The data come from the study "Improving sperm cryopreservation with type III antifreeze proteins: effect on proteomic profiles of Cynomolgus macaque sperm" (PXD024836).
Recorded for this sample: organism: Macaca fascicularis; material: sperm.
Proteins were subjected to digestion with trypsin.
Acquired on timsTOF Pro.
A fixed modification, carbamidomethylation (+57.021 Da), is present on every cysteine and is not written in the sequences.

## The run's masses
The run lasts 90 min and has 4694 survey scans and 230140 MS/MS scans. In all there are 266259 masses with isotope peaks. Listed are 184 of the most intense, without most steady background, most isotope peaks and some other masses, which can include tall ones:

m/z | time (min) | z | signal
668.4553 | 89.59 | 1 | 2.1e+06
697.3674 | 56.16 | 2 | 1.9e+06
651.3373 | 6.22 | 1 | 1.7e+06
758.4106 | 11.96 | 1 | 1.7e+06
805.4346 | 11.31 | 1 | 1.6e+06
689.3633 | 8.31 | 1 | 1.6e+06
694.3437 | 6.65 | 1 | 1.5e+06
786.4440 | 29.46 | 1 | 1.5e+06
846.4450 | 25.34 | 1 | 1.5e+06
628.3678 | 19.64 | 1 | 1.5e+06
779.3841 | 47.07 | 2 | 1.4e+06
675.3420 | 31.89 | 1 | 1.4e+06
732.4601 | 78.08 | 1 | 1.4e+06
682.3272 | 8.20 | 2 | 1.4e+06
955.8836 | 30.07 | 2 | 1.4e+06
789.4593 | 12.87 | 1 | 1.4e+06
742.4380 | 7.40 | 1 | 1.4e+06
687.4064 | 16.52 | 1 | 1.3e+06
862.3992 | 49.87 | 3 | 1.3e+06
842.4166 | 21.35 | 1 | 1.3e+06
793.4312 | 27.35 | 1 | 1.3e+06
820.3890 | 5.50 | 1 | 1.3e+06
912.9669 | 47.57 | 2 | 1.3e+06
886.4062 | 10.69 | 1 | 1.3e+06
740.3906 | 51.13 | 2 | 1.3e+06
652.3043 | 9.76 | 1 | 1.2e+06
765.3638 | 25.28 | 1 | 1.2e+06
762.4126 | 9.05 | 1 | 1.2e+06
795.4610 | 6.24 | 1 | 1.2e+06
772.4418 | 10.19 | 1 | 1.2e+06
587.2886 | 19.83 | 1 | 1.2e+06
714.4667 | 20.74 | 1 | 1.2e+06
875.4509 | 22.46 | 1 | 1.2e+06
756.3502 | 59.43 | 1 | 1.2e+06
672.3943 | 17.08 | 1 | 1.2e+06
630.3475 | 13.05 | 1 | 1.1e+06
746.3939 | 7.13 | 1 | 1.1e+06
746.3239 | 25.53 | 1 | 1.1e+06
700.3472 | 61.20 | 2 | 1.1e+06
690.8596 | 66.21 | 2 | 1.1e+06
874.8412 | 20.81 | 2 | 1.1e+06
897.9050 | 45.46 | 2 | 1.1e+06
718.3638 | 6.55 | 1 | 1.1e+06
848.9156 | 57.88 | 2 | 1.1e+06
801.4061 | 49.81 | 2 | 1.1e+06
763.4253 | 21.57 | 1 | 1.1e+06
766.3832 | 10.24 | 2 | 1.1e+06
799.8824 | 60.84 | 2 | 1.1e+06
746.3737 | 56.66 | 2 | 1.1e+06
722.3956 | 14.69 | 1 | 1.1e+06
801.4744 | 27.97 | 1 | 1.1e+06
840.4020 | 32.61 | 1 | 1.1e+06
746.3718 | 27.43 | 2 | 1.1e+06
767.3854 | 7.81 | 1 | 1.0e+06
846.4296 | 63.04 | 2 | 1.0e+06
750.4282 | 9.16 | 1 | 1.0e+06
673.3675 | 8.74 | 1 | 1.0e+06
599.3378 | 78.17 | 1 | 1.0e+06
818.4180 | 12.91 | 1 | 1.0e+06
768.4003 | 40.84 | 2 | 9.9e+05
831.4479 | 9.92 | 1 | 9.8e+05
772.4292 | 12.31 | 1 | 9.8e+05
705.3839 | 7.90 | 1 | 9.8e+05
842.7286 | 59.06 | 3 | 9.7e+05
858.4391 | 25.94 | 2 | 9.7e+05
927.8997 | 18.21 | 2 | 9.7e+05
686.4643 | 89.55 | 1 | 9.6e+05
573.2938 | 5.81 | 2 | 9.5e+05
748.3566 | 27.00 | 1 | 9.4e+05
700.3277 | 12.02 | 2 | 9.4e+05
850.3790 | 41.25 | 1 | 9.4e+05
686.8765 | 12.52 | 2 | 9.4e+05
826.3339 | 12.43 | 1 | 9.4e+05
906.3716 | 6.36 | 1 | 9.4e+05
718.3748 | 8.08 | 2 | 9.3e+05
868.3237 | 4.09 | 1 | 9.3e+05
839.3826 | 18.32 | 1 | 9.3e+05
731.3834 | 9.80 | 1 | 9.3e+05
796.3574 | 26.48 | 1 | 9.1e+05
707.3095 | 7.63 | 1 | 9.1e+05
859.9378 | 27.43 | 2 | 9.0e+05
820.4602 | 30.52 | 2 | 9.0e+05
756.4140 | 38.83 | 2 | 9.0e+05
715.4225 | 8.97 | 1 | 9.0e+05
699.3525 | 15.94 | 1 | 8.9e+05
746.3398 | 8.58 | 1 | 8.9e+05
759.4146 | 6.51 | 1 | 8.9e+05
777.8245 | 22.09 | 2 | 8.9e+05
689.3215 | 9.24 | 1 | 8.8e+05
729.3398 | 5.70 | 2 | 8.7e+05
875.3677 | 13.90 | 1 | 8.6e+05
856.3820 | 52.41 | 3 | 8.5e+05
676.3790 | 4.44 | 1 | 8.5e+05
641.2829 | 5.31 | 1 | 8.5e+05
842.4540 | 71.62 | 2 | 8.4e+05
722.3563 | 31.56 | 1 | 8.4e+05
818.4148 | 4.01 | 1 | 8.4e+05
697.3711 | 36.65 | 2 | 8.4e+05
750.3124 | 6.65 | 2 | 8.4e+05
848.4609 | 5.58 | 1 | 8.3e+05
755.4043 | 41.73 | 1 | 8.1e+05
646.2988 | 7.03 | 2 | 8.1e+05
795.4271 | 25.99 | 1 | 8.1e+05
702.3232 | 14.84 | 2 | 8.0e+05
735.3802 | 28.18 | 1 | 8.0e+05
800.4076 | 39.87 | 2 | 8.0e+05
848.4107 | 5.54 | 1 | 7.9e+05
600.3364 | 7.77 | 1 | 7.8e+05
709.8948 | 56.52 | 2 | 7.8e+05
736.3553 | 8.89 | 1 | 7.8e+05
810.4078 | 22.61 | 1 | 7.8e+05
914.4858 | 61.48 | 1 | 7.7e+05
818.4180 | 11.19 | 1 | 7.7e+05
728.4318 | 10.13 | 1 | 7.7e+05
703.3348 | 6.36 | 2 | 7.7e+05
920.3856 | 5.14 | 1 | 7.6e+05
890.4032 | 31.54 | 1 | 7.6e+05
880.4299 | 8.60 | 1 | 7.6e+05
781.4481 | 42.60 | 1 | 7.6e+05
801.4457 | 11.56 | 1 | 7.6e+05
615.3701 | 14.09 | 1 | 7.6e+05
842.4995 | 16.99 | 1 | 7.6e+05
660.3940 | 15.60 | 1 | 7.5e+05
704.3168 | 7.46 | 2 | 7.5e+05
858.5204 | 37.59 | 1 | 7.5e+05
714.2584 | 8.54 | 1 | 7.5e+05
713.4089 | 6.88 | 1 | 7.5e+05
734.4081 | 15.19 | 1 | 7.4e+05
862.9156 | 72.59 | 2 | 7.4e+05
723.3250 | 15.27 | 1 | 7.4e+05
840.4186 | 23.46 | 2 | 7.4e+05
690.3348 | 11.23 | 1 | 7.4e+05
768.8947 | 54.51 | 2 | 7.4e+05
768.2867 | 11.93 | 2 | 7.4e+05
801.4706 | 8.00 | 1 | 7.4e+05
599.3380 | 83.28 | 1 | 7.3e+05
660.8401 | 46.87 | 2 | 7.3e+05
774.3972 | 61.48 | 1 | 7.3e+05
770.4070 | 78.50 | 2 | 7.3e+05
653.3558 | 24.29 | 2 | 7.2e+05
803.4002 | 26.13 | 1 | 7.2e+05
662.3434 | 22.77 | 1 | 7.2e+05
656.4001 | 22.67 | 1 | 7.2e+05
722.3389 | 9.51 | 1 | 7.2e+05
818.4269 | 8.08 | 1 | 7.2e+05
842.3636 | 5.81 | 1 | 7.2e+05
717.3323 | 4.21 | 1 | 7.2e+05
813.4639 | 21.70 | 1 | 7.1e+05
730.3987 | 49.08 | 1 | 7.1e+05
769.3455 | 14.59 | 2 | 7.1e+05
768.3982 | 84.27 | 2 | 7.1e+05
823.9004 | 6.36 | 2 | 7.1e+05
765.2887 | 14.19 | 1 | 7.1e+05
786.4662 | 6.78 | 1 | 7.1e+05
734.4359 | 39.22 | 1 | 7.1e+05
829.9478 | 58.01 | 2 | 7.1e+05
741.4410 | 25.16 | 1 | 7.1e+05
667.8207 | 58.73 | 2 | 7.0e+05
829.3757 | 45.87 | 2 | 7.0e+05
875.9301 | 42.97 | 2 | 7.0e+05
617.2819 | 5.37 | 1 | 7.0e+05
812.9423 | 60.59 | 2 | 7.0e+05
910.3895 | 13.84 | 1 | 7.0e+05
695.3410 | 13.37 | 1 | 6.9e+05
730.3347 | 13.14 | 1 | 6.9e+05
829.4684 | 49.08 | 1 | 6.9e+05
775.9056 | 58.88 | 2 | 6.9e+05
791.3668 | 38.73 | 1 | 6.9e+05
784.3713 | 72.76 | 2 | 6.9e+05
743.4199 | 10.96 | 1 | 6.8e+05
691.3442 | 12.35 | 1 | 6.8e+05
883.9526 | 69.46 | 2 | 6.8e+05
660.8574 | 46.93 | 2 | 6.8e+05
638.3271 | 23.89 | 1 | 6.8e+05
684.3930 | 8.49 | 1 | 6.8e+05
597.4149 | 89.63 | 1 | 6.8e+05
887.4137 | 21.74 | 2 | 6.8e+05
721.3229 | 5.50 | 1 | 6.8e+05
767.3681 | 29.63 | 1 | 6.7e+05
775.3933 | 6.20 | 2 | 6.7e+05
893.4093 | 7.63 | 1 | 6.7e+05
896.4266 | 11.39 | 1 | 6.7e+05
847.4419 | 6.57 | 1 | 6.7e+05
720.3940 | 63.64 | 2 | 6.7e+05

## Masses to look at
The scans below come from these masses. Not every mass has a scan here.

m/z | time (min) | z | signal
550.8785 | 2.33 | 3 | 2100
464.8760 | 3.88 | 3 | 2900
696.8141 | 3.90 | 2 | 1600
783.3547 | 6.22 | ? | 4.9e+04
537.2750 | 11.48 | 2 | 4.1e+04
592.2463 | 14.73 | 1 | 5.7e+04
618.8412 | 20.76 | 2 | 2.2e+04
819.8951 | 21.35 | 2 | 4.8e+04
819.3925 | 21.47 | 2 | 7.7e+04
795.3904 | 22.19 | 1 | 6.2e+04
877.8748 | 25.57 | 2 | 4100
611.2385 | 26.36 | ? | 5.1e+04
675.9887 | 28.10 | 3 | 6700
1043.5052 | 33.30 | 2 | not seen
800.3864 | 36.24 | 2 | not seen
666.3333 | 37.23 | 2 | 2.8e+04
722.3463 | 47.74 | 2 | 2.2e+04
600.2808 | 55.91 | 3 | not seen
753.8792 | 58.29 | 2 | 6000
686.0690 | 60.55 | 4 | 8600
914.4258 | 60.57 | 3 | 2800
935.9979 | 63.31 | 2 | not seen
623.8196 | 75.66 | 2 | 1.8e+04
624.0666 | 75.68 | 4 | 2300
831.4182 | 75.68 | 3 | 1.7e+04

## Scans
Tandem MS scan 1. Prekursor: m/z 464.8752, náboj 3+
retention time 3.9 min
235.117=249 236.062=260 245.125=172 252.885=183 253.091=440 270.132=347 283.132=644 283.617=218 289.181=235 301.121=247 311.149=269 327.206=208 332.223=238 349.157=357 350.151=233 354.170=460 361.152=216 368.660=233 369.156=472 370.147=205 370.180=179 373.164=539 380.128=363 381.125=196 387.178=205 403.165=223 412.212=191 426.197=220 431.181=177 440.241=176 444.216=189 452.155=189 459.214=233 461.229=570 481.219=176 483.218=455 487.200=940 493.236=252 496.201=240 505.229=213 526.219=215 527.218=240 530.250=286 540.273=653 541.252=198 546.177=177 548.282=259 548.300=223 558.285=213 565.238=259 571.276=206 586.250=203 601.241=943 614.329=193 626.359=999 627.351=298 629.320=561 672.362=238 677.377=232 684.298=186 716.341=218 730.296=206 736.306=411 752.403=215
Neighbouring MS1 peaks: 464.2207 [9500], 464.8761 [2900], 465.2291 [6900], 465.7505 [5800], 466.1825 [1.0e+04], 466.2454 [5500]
Ion assignments: b2 (253.091); b5++ (301.121); internal PHN (349.157); y3-NH3 (373.164); y4 (461.229); b4 (487.200); y5-H2O (540.273); y5-NH3 (541.252); y5 (558.285); b5 (601.241); y6 (629.320)
What it could be:
1. DHPHNYAPANEK, probability 99%

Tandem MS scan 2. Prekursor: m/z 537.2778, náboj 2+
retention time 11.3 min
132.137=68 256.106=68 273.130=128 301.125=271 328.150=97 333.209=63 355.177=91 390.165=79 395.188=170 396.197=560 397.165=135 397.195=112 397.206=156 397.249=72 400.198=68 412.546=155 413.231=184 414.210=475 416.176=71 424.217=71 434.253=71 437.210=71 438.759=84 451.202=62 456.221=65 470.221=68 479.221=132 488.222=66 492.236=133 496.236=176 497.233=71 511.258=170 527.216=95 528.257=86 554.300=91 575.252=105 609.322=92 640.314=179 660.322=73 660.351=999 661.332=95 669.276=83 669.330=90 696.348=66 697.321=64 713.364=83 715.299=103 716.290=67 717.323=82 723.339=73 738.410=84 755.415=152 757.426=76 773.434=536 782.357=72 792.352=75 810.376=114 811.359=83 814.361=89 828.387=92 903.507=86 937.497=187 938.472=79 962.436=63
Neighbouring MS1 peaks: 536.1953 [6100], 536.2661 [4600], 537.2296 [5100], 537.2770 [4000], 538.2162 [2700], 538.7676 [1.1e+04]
Ion assignments: a2 (273.130); b2 (301.125); y3 (333.209); b3-H2O (396.197); b3 (414.210); y4 (434.253); b4 (511.258); b5 (640.314); y6 (660.351); b6-H2O (723.339); y7-H2O (755.415); y7 (773.434); b7-H2O (810.376); b7 (828.387)
What it could be:
1. HYLPETSVK, probability 98%

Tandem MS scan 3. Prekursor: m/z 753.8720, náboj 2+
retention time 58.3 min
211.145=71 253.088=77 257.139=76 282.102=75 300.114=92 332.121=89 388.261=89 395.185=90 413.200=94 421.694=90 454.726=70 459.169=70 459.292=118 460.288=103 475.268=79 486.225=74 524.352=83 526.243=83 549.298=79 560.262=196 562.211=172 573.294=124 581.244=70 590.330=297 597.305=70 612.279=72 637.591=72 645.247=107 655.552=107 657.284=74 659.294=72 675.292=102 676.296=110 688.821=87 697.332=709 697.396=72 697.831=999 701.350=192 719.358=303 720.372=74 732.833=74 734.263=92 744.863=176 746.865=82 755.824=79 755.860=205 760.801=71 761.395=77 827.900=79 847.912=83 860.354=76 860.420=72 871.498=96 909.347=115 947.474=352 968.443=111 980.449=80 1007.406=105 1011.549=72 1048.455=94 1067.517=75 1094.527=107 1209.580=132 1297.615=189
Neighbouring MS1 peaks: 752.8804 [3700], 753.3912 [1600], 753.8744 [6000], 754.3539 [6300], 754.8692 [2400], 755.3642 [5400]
Ion assignments: b2 (211.145); internal PSD (300.114); y3 (388.261); b4-H2O (395.185); b4 (413.200); y4 (459.292); b5 (560.262); internal PSDFD (562.211); y5-NH3 (573.294); y5 (590.330); b6-H2O (657.284); b6 (675.292); y12-NH3++ (688.821); y12++ (697.332); y12++ isotope (697.831); y6-H2O (701.350); y6 (719.358); precursor-H2O++ (744.863); y8 (947.474); b9 (1048.455); y9 (1094.527); y10 (1209.580)
What it could be:
1. LPSDFDIEMALQK, probability 99%

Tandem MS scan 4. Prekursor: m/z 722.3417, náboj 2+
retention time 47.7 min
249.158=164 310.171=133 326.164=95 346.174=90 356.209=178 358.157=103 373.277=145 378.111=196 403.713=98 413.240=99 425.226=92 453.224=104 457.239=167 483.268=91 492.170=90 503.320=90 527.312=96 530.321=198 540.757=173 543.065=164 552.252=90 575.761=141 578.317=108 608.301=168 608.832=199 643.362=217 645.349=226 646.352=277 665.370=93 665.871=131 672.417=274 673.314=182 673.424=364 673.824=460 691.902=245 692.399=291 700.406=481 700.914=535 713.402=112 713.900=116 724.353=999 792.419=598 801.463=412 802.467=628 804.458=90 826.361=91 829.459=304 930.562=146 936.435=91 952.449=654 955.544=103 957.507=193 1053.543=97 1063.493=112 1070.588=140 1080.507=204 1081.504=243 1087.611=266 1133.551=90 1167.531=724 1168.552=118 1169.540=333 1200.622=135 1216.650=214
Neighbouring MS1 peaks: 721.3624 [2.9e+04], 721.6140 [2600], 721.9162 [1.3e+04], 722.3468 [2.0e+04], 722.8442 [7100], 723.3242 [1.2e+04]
Ion assignments: a2 (249.158); b3-H2O (346.174); internal DEL (358.157); y4 (530.321); y8++ (540.757); y9-NH3++ (575.761); y5 (645.349); y6 (792.419); y7 (952.449); y8 (1080.507); y8 isotope (1081.504); y9 (1167.531)
What it could be:
1. LYSQCFDELIR, probability 99%

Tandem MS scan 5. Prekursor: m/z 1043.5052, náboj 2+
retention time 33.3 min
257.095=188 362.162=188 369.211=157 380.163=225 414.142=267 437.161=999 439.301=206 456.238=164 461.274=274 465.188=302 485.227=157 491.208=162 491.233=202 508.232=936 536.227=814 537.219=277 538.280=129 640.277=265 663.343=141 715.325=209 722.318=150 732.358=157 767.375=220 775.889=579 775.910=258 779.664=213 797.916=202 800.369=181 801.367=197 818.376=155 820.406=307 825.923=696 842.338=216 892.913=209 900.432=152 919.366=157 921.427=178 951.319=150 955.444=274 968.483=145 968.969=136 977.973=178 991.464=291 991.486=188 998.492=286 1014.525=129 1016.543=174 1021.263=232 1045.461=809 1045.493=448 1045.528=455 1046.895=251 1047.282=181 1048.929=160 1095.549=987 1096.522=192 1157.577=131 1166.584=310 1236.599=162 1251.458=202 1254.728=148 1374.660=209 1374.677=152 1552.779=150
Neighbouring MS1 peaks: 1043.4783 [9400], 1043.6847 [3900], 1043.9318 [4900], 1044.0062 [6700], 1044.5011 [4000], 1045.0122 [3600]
Ion assignments: y3 (362.162); internal LSAP (369.211); b4 (437.161); internal PSLSA (456.238); a5 (508.232); b5 (536.227); y15-NH3++ (767.375); y15++ (775.910); b19-H2O++ (968.483); b19-NH3++ (968.969); b10 (991.464); y9 (998.492); y10 (1095.549); y11 (1166.584); y12-NH3 (1236.599)
What it could be:
1. ASDYVPSLSAPQRPPGTTQN, probability 65%

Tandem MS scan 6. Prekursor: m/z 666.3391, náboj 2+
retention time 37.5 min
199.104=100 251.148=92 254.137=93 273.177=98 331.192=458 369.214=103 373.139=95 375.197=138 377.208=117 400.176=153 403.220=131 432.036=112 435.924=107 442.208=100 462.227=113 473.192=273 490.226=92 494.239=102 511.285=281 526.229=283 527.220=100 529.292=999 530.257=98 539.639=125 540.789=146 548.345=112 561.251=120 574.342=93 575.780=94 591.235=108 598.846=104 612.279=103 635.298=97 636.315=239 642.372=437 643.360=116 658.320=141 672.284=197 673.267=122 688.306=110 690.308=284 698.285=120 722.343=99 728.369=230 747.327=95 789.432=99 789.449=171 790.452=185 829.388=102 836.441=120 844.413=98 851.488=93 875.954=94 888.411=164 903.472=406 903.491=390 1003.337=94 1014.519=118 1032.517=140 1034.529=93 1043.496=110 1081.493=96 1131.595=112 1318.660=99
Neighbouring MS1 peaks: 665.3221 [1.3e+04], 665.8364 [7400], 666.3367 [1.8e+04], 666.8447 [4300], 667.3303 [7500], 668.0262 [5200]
Ion assignments: y3 (331.192); internal NFL (375.197); internal VENF (490.226); y5-H2O (511.285); y5 (529.292); y6 (642.372); b6-H2O (672.284); b6-NH3 (673.267); b6 (690.308); y7 (789.449); y8 (903.491); y9-H2O (1014.519); y9 (1032.517); b10-NH3 (1081.493); y10 (1131.595)
What it could be:
1. EAVENFLPTPSK, probability 99%

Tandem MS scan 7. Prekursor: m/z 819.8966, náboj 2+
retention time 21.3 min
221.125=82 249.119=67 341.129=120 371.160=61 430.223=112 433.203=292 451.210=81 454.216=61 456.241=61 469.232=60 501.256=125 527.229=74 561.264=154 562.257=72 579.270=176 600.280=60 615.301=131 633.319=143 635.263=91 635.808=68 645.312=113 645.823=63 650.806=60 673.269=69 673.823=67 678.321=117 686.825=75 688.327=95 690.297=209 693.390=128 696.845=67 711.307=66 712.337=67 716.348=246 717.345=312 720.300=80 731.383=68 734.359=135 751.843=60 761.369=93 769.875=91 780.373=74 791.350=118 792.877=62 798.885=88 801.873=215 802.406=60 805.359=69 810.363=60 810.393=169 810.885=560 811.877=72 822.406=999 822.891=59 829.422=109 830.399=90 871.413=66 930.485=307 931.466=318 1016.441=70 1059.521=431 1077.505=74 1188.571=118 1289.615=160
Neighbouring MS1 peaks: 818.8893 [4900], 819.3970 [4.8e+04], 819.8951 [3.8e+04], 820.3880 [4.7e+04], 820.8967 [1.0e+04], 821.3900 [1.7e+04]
Ion assignments: no ion series assigned
What it could be: unknown

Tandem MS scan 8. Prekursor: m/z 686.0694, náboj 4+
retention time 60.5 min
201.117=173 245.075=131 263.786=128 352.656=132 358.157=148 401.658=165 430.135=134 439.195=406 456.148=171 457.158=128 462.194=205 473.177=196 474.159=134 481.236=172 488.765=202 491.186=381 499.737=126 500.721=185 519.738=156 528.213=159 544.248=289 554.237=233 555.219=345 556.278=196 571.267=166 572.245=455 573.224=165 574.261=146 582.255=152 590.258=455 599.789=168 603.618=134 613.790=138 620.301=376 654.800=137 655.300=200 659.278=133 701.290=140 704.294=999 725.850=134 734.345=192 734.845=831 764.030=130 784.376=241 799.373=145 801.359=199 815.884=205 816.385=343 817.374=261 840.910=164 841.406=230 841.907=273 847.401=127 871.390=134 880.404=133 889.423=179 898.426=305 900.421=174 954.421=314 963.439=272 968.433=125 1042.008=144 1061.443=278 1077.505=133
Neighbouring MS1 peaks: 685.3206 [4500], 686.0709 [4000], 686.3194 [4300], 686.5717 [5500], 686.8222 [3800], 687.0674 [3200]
Ion assignments: internal LED (358.157); y3-H2O (439.195); internal CTTV (462.194); b4-H2O (473.177); b4-NH3 (474.159); b4 (491.186); b5-H2O (572.245); b5-NH3 (573.224); b5 (590.258); b6 (704.294); y12++ (734.845); y13++ (784.376); b7-H2O (799.373); b7 (817.374); y14++ (840.910); y14++ isotope (841.406); y14++ 2nd isotope (841.907); y15-H2O++ (889.423); y15++ (898.426); y16-NH3++ (954.421); b9 (1061.443); b19-H2O++ (1077.505)
What it could be:
1. QCTTVNLEDLVVAHHEMGHIQYF, probability 90%

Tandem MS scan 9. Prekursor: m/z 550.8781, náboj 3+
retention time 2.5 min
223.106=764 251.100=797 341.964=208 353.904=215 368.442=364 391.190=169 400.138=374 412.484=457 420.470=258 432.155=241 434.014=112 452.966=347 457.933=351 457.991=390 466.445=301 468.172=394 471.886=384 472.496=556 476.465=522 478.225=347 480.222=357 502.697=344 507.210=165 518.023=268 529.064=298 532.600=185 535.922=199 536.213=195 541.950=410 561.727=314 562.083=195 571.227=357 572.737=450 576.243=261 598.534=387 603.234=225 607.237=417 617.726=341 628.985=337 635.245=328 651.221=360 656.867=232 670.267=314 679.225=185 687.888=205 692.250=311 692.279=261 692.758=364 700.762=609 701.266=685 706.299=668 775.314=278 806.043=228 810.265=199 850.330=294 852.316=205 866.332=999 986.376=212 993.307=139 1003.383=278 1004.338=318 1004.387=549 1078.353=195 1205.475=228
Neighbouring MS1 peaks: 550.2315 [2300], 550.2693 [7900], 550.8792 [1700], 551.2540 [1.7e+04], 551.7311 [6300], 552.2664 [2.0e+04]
Ion assignments: a2 (223.106); b2 (251.100); y3 (391.190); y4 (478.225); y9-H2O++ (561.727); y10++ (635.245); y11-NH3++ (692.250); y11-NH3++ isotope (692.758); y11++ (700.762); y11++ isotope (701.266); y6 (706.299); y7 (866.332); y8-NH3 (986.376); y8 (1003.383)
What it could be:
1. SYMEHHCNNSTDR, probability 99%

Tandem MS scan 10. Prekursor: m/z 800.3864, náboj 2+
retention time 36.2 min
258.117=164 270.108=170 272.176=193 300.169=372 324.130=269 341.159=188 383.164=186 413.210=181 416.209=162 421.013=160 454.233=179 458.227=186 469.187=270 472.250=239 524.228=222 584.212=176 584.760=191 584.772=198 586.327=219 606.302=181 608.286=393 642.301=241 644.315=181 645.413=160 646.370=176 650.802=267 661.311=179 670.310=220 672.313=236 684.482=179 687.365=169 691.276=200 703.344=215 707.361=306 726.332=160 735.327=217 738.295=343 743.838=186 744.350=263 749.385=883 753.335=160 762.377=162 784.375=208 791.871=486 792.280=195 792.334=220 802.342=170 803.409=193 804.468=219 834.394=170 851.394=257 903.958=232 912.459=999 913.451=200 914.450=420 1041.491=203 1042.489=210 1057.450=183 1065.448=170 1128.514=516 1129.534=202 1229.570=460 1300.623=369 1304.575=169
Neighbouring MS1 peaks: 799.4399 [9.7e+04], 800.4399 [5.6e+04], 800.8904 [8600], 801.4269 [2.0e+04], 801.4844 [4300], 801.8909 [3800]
Ion assignments: a2 (272.176); b2 (300.169); b4 (472.250); y5 (586.327); y11-NH3++ (642.301); y11++ (650.802); b6-H2O (670.310); y12-NH3++ (735.327); y12++ (743.838); y6 (749.385); precursor-NH3++ (791.871); b7 (851.394); y7 (912.459); y8 (1041.491); y8 isotope (1042.489); b9 (1128.514); b10 (1229.570); y11 (1300.623)
What it could be:
1. IWATSEYYNTPVR, probability 99%

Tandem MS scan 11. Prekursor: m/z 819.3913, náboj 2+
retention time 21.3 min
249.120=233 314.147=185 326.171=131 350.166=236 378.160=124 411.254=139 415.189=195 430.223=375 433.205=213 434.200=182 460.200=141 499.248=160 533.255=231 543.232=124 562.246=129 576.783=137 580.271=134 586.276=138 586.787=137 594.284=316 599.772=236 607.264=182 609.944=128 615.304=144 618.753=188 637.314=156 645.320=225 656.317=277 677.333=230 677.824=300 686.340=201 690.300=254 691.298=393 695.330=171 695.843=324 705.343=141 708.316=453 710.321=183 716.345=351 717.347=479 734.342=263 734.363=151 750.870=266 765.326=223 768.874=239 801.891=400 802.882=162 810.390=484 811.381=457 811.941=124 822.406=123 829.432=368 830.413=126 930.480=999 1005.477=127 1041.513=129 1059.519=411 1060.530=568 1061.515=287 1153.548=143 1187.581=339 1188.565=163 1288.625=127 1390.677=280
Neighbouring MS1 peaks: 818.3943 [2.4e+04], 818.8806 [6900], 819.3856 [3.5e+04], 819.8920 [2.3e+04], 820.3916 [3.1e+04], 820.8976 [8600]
Ion assignments: b2 (249.120); b3 (350.166); y4 (430.223); b4-H2O (433.205); internal TTQE (460.200); b5-NH3 (562.246); y11++ (594.284); y6 (615.304); y13-H2O++ (686.340); b6-H2O (690.300); b6-NH3 (691.298); y13++ (695.330); b6 (708.316); y7 (716.345); y14++ (768.874); precursor-H2O++ (810.390); y8 (829.432); y9 (930.480); b9-H2O (1005.477); y10-H2O (1041.513); y10 (1059.519); y11 (1187.581); y12 (1288.625)
What it could be:
1. TFTTQETITNAET(-h2o)AK, probability 60%
2. TFTTQETITNAE(-h2o)TAK, probability 25%
These differ only in where the modification sits.

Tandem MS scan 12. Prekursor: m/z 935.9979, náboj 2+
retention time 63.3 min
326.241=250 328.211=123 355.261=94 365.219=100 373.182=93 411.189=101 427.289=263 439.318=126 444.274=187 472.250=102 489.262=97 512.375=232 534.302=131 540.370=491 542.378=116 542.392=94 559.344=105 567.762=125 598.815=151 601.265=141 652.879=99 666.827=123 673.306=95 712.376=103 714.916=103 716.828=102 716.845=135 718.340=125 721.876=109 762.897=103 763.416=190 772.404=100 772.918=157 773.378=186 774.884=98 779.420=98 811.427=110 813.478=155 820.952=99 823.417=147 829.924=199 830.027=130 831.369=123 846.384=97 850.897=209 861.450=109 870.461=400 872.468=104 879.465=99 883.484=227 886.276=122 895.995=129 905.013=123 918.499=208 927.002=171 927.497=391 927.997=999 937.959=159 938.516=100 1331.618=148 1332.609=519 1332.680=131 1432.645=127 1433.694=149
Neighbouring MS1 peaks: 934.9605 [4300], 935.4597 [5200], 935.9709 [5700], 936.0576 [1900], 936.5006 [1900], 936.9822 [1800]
Ion assignments: b3 (326.241); a5 (512.375); b5 (540.370); y12++ (716.845); y13++ (773.378); y14++ (829.924); precursor-H2O++ (927.002); y11 (1331.618)
What it could be:
1. VILITPTPLCETAWEK, probability 55%

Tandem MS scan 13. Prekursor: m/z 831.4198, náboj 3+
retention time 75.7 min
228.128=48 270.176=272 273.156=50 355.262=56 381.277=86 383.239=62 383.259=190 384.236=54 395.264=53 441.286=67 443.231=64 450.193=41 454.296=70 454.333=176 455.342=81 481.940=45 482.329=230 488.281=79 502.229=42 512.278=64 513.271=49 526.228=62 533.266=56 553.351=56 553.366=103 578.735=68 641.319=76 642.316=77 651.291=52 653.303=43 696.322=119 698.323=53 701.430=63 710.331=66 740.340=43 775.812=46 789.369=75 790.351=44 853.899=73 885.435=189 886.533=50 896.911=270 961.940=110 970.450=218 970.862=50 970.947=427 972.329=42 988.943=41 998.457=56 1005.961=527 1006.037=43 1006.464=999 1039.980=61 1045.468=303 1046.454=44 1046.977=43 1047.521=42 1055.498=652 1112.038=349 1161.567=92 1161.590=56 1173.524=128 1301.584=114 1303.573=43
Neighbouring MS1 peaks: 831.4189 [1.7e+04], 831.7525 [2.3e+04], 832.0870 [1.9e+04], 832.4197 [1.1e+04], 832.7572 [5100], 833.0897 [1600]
Ion assignments: b3 (270.176); y3 (383.239); b4 (383.259); a5 (454.333); b5 (482.329); y4 (512.278); internal FSQY (526.228); internal QYLQ (533.266); b6 (553.366); y5 (641.319); y10++ (651.291); y12++ (789.369); y7 (885.435); y14++ (896.911); y15-NH3++ (961.940); y15++ (970.450); y15++ isotope (970.947); y16++ (1005.961); y16++ isotope (1006.464); y8 (1045.468); y17-NH3++ (1046.977); y17++ (1055.498); y18++ (1112.038); y19++ (1161.567); y9 (1173.524); y10 (1301.584)
What it could be:
1. GLVLVAFSQYLQQCPFEEHVK, probability 99%

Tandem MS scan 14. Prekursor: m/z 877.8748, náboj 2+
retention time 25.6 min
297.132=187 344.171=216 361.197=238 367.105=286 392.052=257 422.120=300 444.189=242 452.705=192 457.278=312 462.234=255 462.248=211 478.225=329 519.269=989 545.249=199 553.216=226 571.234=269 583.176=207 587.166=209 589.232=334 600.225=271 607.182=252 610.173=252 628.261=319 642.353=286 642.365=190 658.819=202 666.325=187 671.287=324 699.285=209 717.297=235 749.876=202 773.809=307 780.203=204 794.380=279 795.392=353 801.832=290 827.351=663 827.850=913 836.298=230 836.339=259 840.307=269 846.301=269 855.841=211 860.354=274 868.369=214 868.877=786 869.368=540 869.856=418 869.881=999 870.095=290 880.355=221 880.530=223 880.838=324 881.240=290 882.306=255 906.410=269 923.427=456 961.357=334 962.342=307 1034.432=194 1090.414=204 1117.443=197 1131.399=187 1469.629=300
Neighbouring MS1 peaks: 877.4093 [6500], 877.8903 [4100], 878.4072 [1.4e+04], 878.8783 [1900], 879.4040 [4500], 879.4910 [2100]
Ion assignments: y2-NH3 (344.171); y2 (361.197); y3 (462.248); y4 (519.269); b6-H2O (571.234); b6 (589.232); y5 (666.325); b7-H2O (699.285); b7 (717.297); y6 (794.380); y14++ (827.351); y14++ isotope (827.850); precursor-H2O++ (868.877); precursor-NH3++ (869.368); y7-NH3 (906.410); y7 (923.427); b9 (961.357); y12 (1469.629)
What it could be:
1. TPSSDTQDEQFGTWR, probability 99%

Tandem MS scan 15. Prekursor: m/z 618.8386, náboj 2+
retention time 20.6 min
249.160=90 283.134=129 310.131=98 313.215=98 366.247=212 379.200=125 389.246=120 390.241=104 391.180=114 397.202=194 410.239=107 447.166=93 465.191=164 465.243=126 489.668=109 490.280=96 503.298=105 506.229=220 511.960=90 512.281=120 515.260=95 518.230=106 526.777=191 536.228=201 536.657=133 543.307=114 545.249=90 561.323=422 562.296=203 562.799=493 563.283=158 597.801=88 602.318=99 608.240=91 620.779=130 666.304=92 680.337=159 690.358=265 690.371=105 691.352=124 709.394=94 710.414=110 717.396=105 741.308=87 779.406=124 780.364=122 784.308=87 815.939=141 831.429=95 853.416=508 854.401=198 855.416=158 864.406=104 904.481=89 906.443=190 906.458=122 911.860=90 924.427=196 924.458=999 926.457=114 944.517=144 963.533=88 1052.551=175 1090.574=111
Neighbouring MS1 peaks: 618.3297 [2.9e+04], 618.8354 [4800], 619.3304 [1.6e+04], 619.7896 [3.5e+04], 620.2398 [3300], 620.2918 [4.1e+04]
Ion assignments: b3 (313.215); b4-H2O (366.247); y3 (389.246); internal YEAT (465.191); y4 (490.280); y9++ (526.777); y5-H2O (543.307); y5 (561.323); y10++ (562.296); y6 (690.371); b8-NH3 (831.429); y7 (853.416); y8-H2O (906.458); y8 (924.458); b9-NH3 (944.517); y9 (1052.551); b10 (1090.574)
What it could be:
1. LAKAYEATLEK, probability 99%

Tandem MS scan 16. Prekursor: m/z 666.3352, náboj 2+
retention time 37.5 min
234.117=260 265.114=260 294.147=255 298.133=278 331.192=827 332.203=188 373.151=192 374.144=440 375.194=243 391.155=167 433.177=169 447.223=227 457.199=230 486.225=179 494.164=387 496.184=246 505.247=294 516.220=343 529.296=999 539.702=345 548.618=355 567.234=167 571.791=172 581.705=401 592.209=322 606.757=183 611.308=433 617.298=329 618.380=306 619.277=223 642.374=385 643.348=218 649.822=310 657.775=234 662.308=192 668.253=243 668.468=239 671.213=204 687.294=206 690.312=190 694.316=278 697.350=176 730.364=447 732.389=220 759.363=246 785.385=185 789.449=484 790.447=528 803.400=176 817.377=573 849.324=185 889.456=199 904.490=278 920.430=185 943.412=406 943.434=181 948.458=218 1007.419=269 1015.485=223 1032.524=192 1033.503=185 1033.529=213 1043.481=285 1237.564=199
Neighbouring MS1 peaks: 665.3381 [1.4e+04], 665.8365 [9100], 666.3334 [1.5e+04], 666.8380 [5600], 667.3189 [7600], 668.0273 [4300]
The same precursor as scan 6 and at about the same time. Recurring here: that scan's b6, y3, y5, y6, y7 and y9.
Ion assignments: y3 (331.192); y5 (529.296); y6 (642.374); a6 (662.308); b6 (690.312); b7-H2O (785.385); y7 (789.449); b7 (803.400); y9 (1032.524); y9 isotope (1033.529)
What it could be:
1. EAVENFLPTPSK, probability 90%

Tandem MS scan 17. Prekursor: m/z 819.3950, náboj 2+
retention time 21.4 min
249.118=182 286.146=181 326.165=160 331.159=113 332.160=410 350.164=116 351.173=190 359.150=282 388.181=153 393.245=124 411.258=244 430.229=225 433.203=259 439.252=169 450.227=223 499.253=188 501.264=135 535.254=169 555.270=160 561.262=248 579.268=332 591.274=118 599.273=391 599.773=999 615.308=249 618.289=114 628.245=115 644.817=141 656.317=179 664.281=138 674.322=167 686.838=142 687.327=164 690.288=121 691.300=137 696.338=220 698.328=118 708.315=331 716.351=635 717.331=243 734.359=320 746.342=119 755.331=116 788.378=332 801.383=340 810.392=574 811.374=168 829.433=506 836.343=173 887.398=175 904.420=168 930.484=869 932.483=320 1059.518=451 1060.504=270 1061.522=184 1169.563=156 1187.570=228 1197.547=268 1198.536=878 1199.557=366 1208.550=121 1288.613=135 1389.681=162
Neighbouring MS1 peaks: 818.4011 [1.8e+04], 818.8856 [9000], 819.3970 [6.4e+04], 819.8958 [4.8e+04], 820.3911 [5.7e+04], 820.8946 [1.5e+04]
Ion assignments: b2 (249.118); internal TTQ (331.159); b3-H2O (332.160); y7-NH3++ (350.164); internal TQE (359.150); y4 (430.229); b4-H2O (433.203); y5 (501.264); b5-H2O (561.262); b5 (579.268); y6 (615.308); y12++ (644.817); y13-NH3++ (686.838); b6-NH3 (691.300); y7-H2O (698.328); b6 (708.315); y7 (716.351); precursor-H2O++ (810.392); y8 (829.433); b8-H2O (904.420); y9 (930.484); y10 (1059.518); y11-H2O (1169.563); y11 (1187.570); b11 (1208.550); y12 (1288.613); y13 (1389.681)
What it could be:
1. TFTTQETITNAET(-h2o)AK, probability 60%
2. TFTTQETITNAE(-h2o)TAK, probability 25%
These differ only in where the modification sits.

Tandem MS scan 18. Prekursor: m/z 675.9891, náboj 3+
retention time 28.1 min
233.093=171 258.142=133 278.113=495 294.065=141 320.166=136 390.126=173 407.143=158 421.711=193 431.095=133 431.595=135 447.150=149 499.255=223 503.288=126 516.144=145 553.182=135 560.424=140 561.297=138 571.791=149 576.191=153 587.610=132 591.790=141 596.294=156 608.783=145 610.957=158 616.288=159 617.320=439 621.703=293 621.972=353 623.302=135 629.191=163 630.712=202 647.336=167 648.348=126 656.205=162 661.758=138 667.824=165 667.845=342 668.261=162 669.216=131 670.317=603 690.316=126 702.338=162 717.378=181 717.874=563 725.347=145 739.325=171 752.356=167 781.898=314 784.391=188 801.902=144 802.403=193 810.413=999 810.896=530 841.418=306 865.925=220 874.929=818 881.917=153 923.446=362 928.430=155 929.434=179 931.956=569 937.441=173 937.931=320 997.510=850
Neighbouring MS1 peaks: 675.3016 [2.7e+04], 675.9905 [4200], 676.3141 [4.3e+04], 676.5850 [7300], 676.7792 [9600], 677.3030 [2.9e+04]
Ion assignments: b2 (278.113); b3-NH3 (390.126); b4-NH3 (447.150); y10++ (499.255); y4 (503.288); b5-NH3 (576.191); y12++ (617.320); y6 (647.336); y13++ (667.845); precursor-NH3+++ (670.317); b13++ (690.316); y14++ (717.378); y15++ (781.898); y7 (784.391); y16-NH3++ (801.902); y16-NH3++ isotope (802.403); y16++ (810.413); y8 (841.418); y17-H2O++ (865.925); y17++ (874.929); y18-NH3++ (923.446); y18++ (931.956); y10 (997.510)
What it could be:
1. YNEGEVTHVGVGHSGNITR, probability 99%

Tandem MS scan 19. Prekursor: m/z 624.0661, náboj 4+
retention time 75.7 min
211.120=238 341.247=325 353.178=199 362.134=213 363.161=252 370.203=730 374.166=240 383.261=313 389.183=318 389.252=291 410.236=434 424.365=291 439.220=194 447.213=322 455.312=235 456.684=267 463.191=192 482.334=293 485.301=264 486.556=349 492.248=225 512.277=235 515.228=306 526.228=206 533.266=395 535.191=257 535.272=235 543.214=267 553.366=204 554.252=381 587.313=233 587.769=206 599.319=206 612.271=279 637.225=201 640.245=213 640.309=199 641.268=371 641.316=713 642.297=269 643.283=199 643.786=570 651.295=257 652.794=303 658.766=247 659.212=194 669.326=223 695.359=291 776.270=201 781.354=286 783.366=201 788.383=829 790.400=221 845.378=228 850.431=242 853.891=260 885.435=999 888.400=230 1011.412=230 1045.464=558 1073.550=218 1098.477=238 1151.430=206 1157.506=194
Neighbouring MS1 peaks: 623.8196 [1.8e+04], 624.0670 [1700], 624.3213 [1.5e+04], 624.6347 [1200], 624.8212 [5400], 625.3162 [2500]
Ion assignments: internal FSQ (363.161); internal LQQ (370.203); internal PFE (374.166); b4 (383.261); b5 (482.334); y4 (512.277); internal QYLQ (533.266); internal FEEH (543.214); b6 (553.366); y5 (641.316); y10-H2O++ (642.297); y10++ (651.295); y6 (788.383); y7 (885.435); y14-NH3++ (888.400); y8 (1045.464)
What it could be:
1. GLVLVAFSQYLQQCPFEEHVK at M+1, probability 85%

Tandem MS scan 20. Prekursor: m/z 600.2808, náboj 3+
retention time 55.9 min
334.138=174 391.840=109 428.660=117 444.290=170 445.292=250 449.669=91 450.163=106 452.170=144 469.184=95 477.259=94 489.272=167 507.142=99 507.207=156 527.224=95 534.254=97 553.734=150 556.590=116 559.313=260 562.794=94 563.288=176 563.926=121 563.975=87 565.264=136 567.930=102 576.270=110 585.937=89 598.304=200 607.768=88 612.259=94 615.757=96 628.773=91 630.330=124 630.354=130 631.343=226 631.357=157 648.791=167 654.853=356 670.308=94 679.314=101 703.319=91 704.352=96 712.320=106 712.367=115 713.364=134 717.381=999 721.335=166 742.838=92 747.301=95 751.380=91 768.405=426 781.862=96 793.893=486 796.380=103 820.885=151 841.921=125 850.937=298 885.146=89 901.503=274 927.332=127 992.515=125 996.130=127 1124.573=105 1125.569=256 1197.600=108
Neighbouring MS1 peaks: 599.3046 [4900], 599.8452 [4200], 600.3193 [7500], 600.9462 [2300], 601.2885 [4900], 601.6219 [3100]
Ion assignments: no ion series assigned
What it could be: not identified

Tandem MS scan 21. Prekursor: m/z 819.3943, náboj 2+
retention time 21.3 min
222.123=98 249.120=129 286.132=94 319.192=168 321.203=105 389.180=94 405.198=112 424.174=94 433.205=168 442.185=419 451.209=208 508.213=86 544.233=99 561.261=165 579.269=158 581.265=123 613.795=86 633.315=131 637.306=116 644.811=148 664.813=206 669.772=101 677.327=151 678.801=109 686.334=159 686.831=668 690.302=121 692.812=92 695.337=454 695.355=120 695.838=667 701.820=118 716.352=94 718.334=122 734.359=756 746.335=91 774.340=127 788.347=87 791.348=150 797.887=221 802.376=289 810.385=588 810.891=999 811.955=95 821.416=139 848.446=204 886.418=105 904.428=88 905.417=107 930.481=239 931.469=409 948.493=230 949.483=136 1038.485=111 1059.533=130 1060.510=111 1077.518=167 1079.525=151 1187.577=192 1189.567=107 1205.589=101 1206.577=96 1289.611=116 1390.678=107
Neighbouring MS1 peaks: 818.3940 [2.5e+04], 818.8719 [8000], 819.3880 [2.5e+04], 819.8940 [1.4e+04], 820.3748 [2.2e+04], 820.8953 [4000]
Ion assignments: b2 (249.120); y3 (319.192); b4 (433.205); internal T(-h2o)TQE (442.185); b5-NH3 (544.233); b5 (561.261); y6 (633.315); y12-H2O++ (644.811); y13-H2O++ (686.334); y13-NH3++ (686.831); b6 (690.302); y13++ (695.337); y13++ isotope (695.838); y7-H2O (716.352); y7 (734.359); b7 (791.348); precursor-H2O++ (810.385); precursor-NH3++ (810.891); b8-H2O (886.418); b8 (904.428); y9-H2O (930.481); y9-NH3 (931.469); y9 (948.493); y10-H2O (1059.533); y10-NH3 (1060.510); y10 (1077.518); y11-H2O (1187.577); y11 (1205.589); y12-NH3 (1289.611)
What it could be:
1. TFT(-h2o)TQETITNAETAK, probability 50%
2. TFTT(-h2o)QETITNAETAK, probability 30%
3. TFTTQE(-h2o)TITNAETAK, probability 5%
These differ only in where the modification sits.

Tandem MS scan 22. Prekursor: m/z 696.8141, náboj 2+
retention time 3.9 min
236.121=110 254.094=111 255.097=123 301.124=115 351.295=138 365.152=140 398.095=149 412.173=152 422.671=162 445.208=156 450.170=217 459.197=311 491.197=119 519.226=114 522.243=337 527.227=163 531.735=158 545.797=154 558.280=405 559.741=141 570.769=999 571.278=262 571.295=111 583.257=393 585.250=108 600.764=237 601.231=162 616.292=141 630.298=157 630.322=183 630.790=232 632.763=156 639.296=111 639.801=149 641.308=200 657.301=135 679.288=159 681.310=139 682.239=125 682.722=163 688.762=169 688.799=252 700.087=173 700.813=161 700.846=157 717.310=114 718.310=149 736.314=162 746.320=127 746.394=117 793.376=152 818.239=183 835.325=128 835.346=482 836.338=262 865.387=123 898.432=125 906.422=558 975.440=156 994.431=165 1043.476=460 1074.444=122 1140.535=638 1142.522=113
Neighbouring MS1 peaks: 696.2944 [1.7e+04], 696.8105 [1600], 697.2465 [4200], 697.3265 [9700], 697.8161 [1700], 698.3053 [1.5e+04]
Ion assignments: y8-NH3++ (445.208); y9++ (522.243); y5 (558.280); y10++ (570.769); internal PHNYA (583.257); b5 (601.231); y11-H2O++ (630.298); y11-NH3++ (630.790); y11++ (639.296); y11++ isotope (639.801); b7 (835.346); y8 (906.422); y9 (1043.476); y10 (1140.535)
What it could be:
1. DHPHNYAPANEK, probability 80%

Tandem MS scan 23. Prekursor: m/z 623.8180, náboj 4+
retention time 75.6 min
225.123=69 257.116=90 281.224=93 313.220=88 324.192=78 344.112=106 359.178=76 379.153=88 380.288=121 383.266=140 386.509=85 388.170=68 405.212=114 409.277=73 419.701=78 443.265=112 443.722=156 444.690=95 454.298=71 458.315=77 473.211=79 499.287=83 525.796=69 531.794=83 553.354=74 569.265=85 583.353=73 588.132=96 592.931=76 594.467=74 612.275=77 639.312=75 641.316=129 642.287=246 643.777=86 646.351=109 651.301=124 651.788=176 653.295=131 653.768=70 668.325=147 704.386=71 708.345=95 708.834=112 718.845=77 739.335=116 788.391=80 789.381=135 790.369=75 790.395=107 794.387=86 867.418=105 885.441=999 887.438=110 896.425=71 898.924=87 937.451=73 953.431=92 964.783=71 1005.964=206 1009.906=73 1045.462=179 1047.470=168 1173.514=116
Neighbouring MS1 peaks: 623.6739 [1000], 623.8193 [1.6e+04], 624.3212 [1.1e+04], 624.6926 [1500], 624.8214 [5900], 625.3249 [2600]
The same neutral mass as scan 13, at another charge and at about the same time. Shared peaks include that scan's b4, y5, y7, y8, y9, y10++, y12++ and y16++.
Ion assignments: b4 (383.266); internal QYL (405.212); y13+++ (569.265); y5 (641.316); y10-H2O++ (642.287); y10++ (651.301); internal PFEEHV (739.335); y6 (788.391); y12++ (789.381); y7-H2O (867.418); y7 (885.441); y16++ (1005.964); y8 (1045.462); y9 (1173.514)
What it could be:
1. GLVLVAFSQYLQQCPFEEHVK, probability 99%

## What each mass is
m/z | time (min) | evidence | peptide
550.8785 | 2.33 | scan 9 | SYMEHHCNNSTDR
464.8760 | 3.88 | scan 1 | DHPHNYAPANEK
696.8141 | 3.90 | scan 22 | DHPHNYAPANEK (uncertain)
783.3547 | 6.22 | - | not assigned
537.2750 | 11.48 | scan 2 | HYLPETSVK
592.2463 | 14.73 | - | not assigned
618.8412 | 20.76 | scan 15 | LAKAYEATLEK
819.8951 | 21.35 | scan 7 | not assigned
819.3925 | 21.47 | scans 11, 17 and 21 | TFTTQETITNAET(-h2o)AK (site uncertain)
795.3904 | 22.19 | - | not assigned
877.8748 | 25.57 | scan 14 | TPSSDTQDEQFGTWR
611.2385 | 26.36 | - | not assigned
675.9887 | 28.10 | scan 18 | YNEGEVTHVGVGHSGNITR
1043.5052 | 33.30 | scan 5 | ASDYVPSLSAPQRPPGTTQN (uncertain)
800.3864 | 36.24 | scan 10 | IWATSEYYNTPVR
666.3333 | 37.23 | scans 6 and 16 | EAVENFLPTPSK
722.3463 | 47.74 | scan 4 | LYSQCFDELIR
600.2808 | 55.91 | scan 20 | not assigned
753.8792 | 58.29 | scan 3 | LPSDFDIEMALQK
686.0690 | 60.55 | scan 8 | QCTTVNLEDLVVAHHEMGHIQYF
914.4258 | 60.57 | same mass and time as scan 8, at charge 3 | QCTTVNLEDLVVAHHEMGHIQYF
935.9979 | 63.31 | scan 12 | VILITPTPLCETAWEK (uncertain)
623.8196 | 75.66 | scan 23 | GLVLVAFSQYLQQCPFEEHVK
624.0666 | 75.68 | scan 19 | GLVLVAFSQYLQQCPFEEHVK at M+1
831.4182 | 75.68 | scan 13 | GLVLVAFSQYLQQCPFEEHVK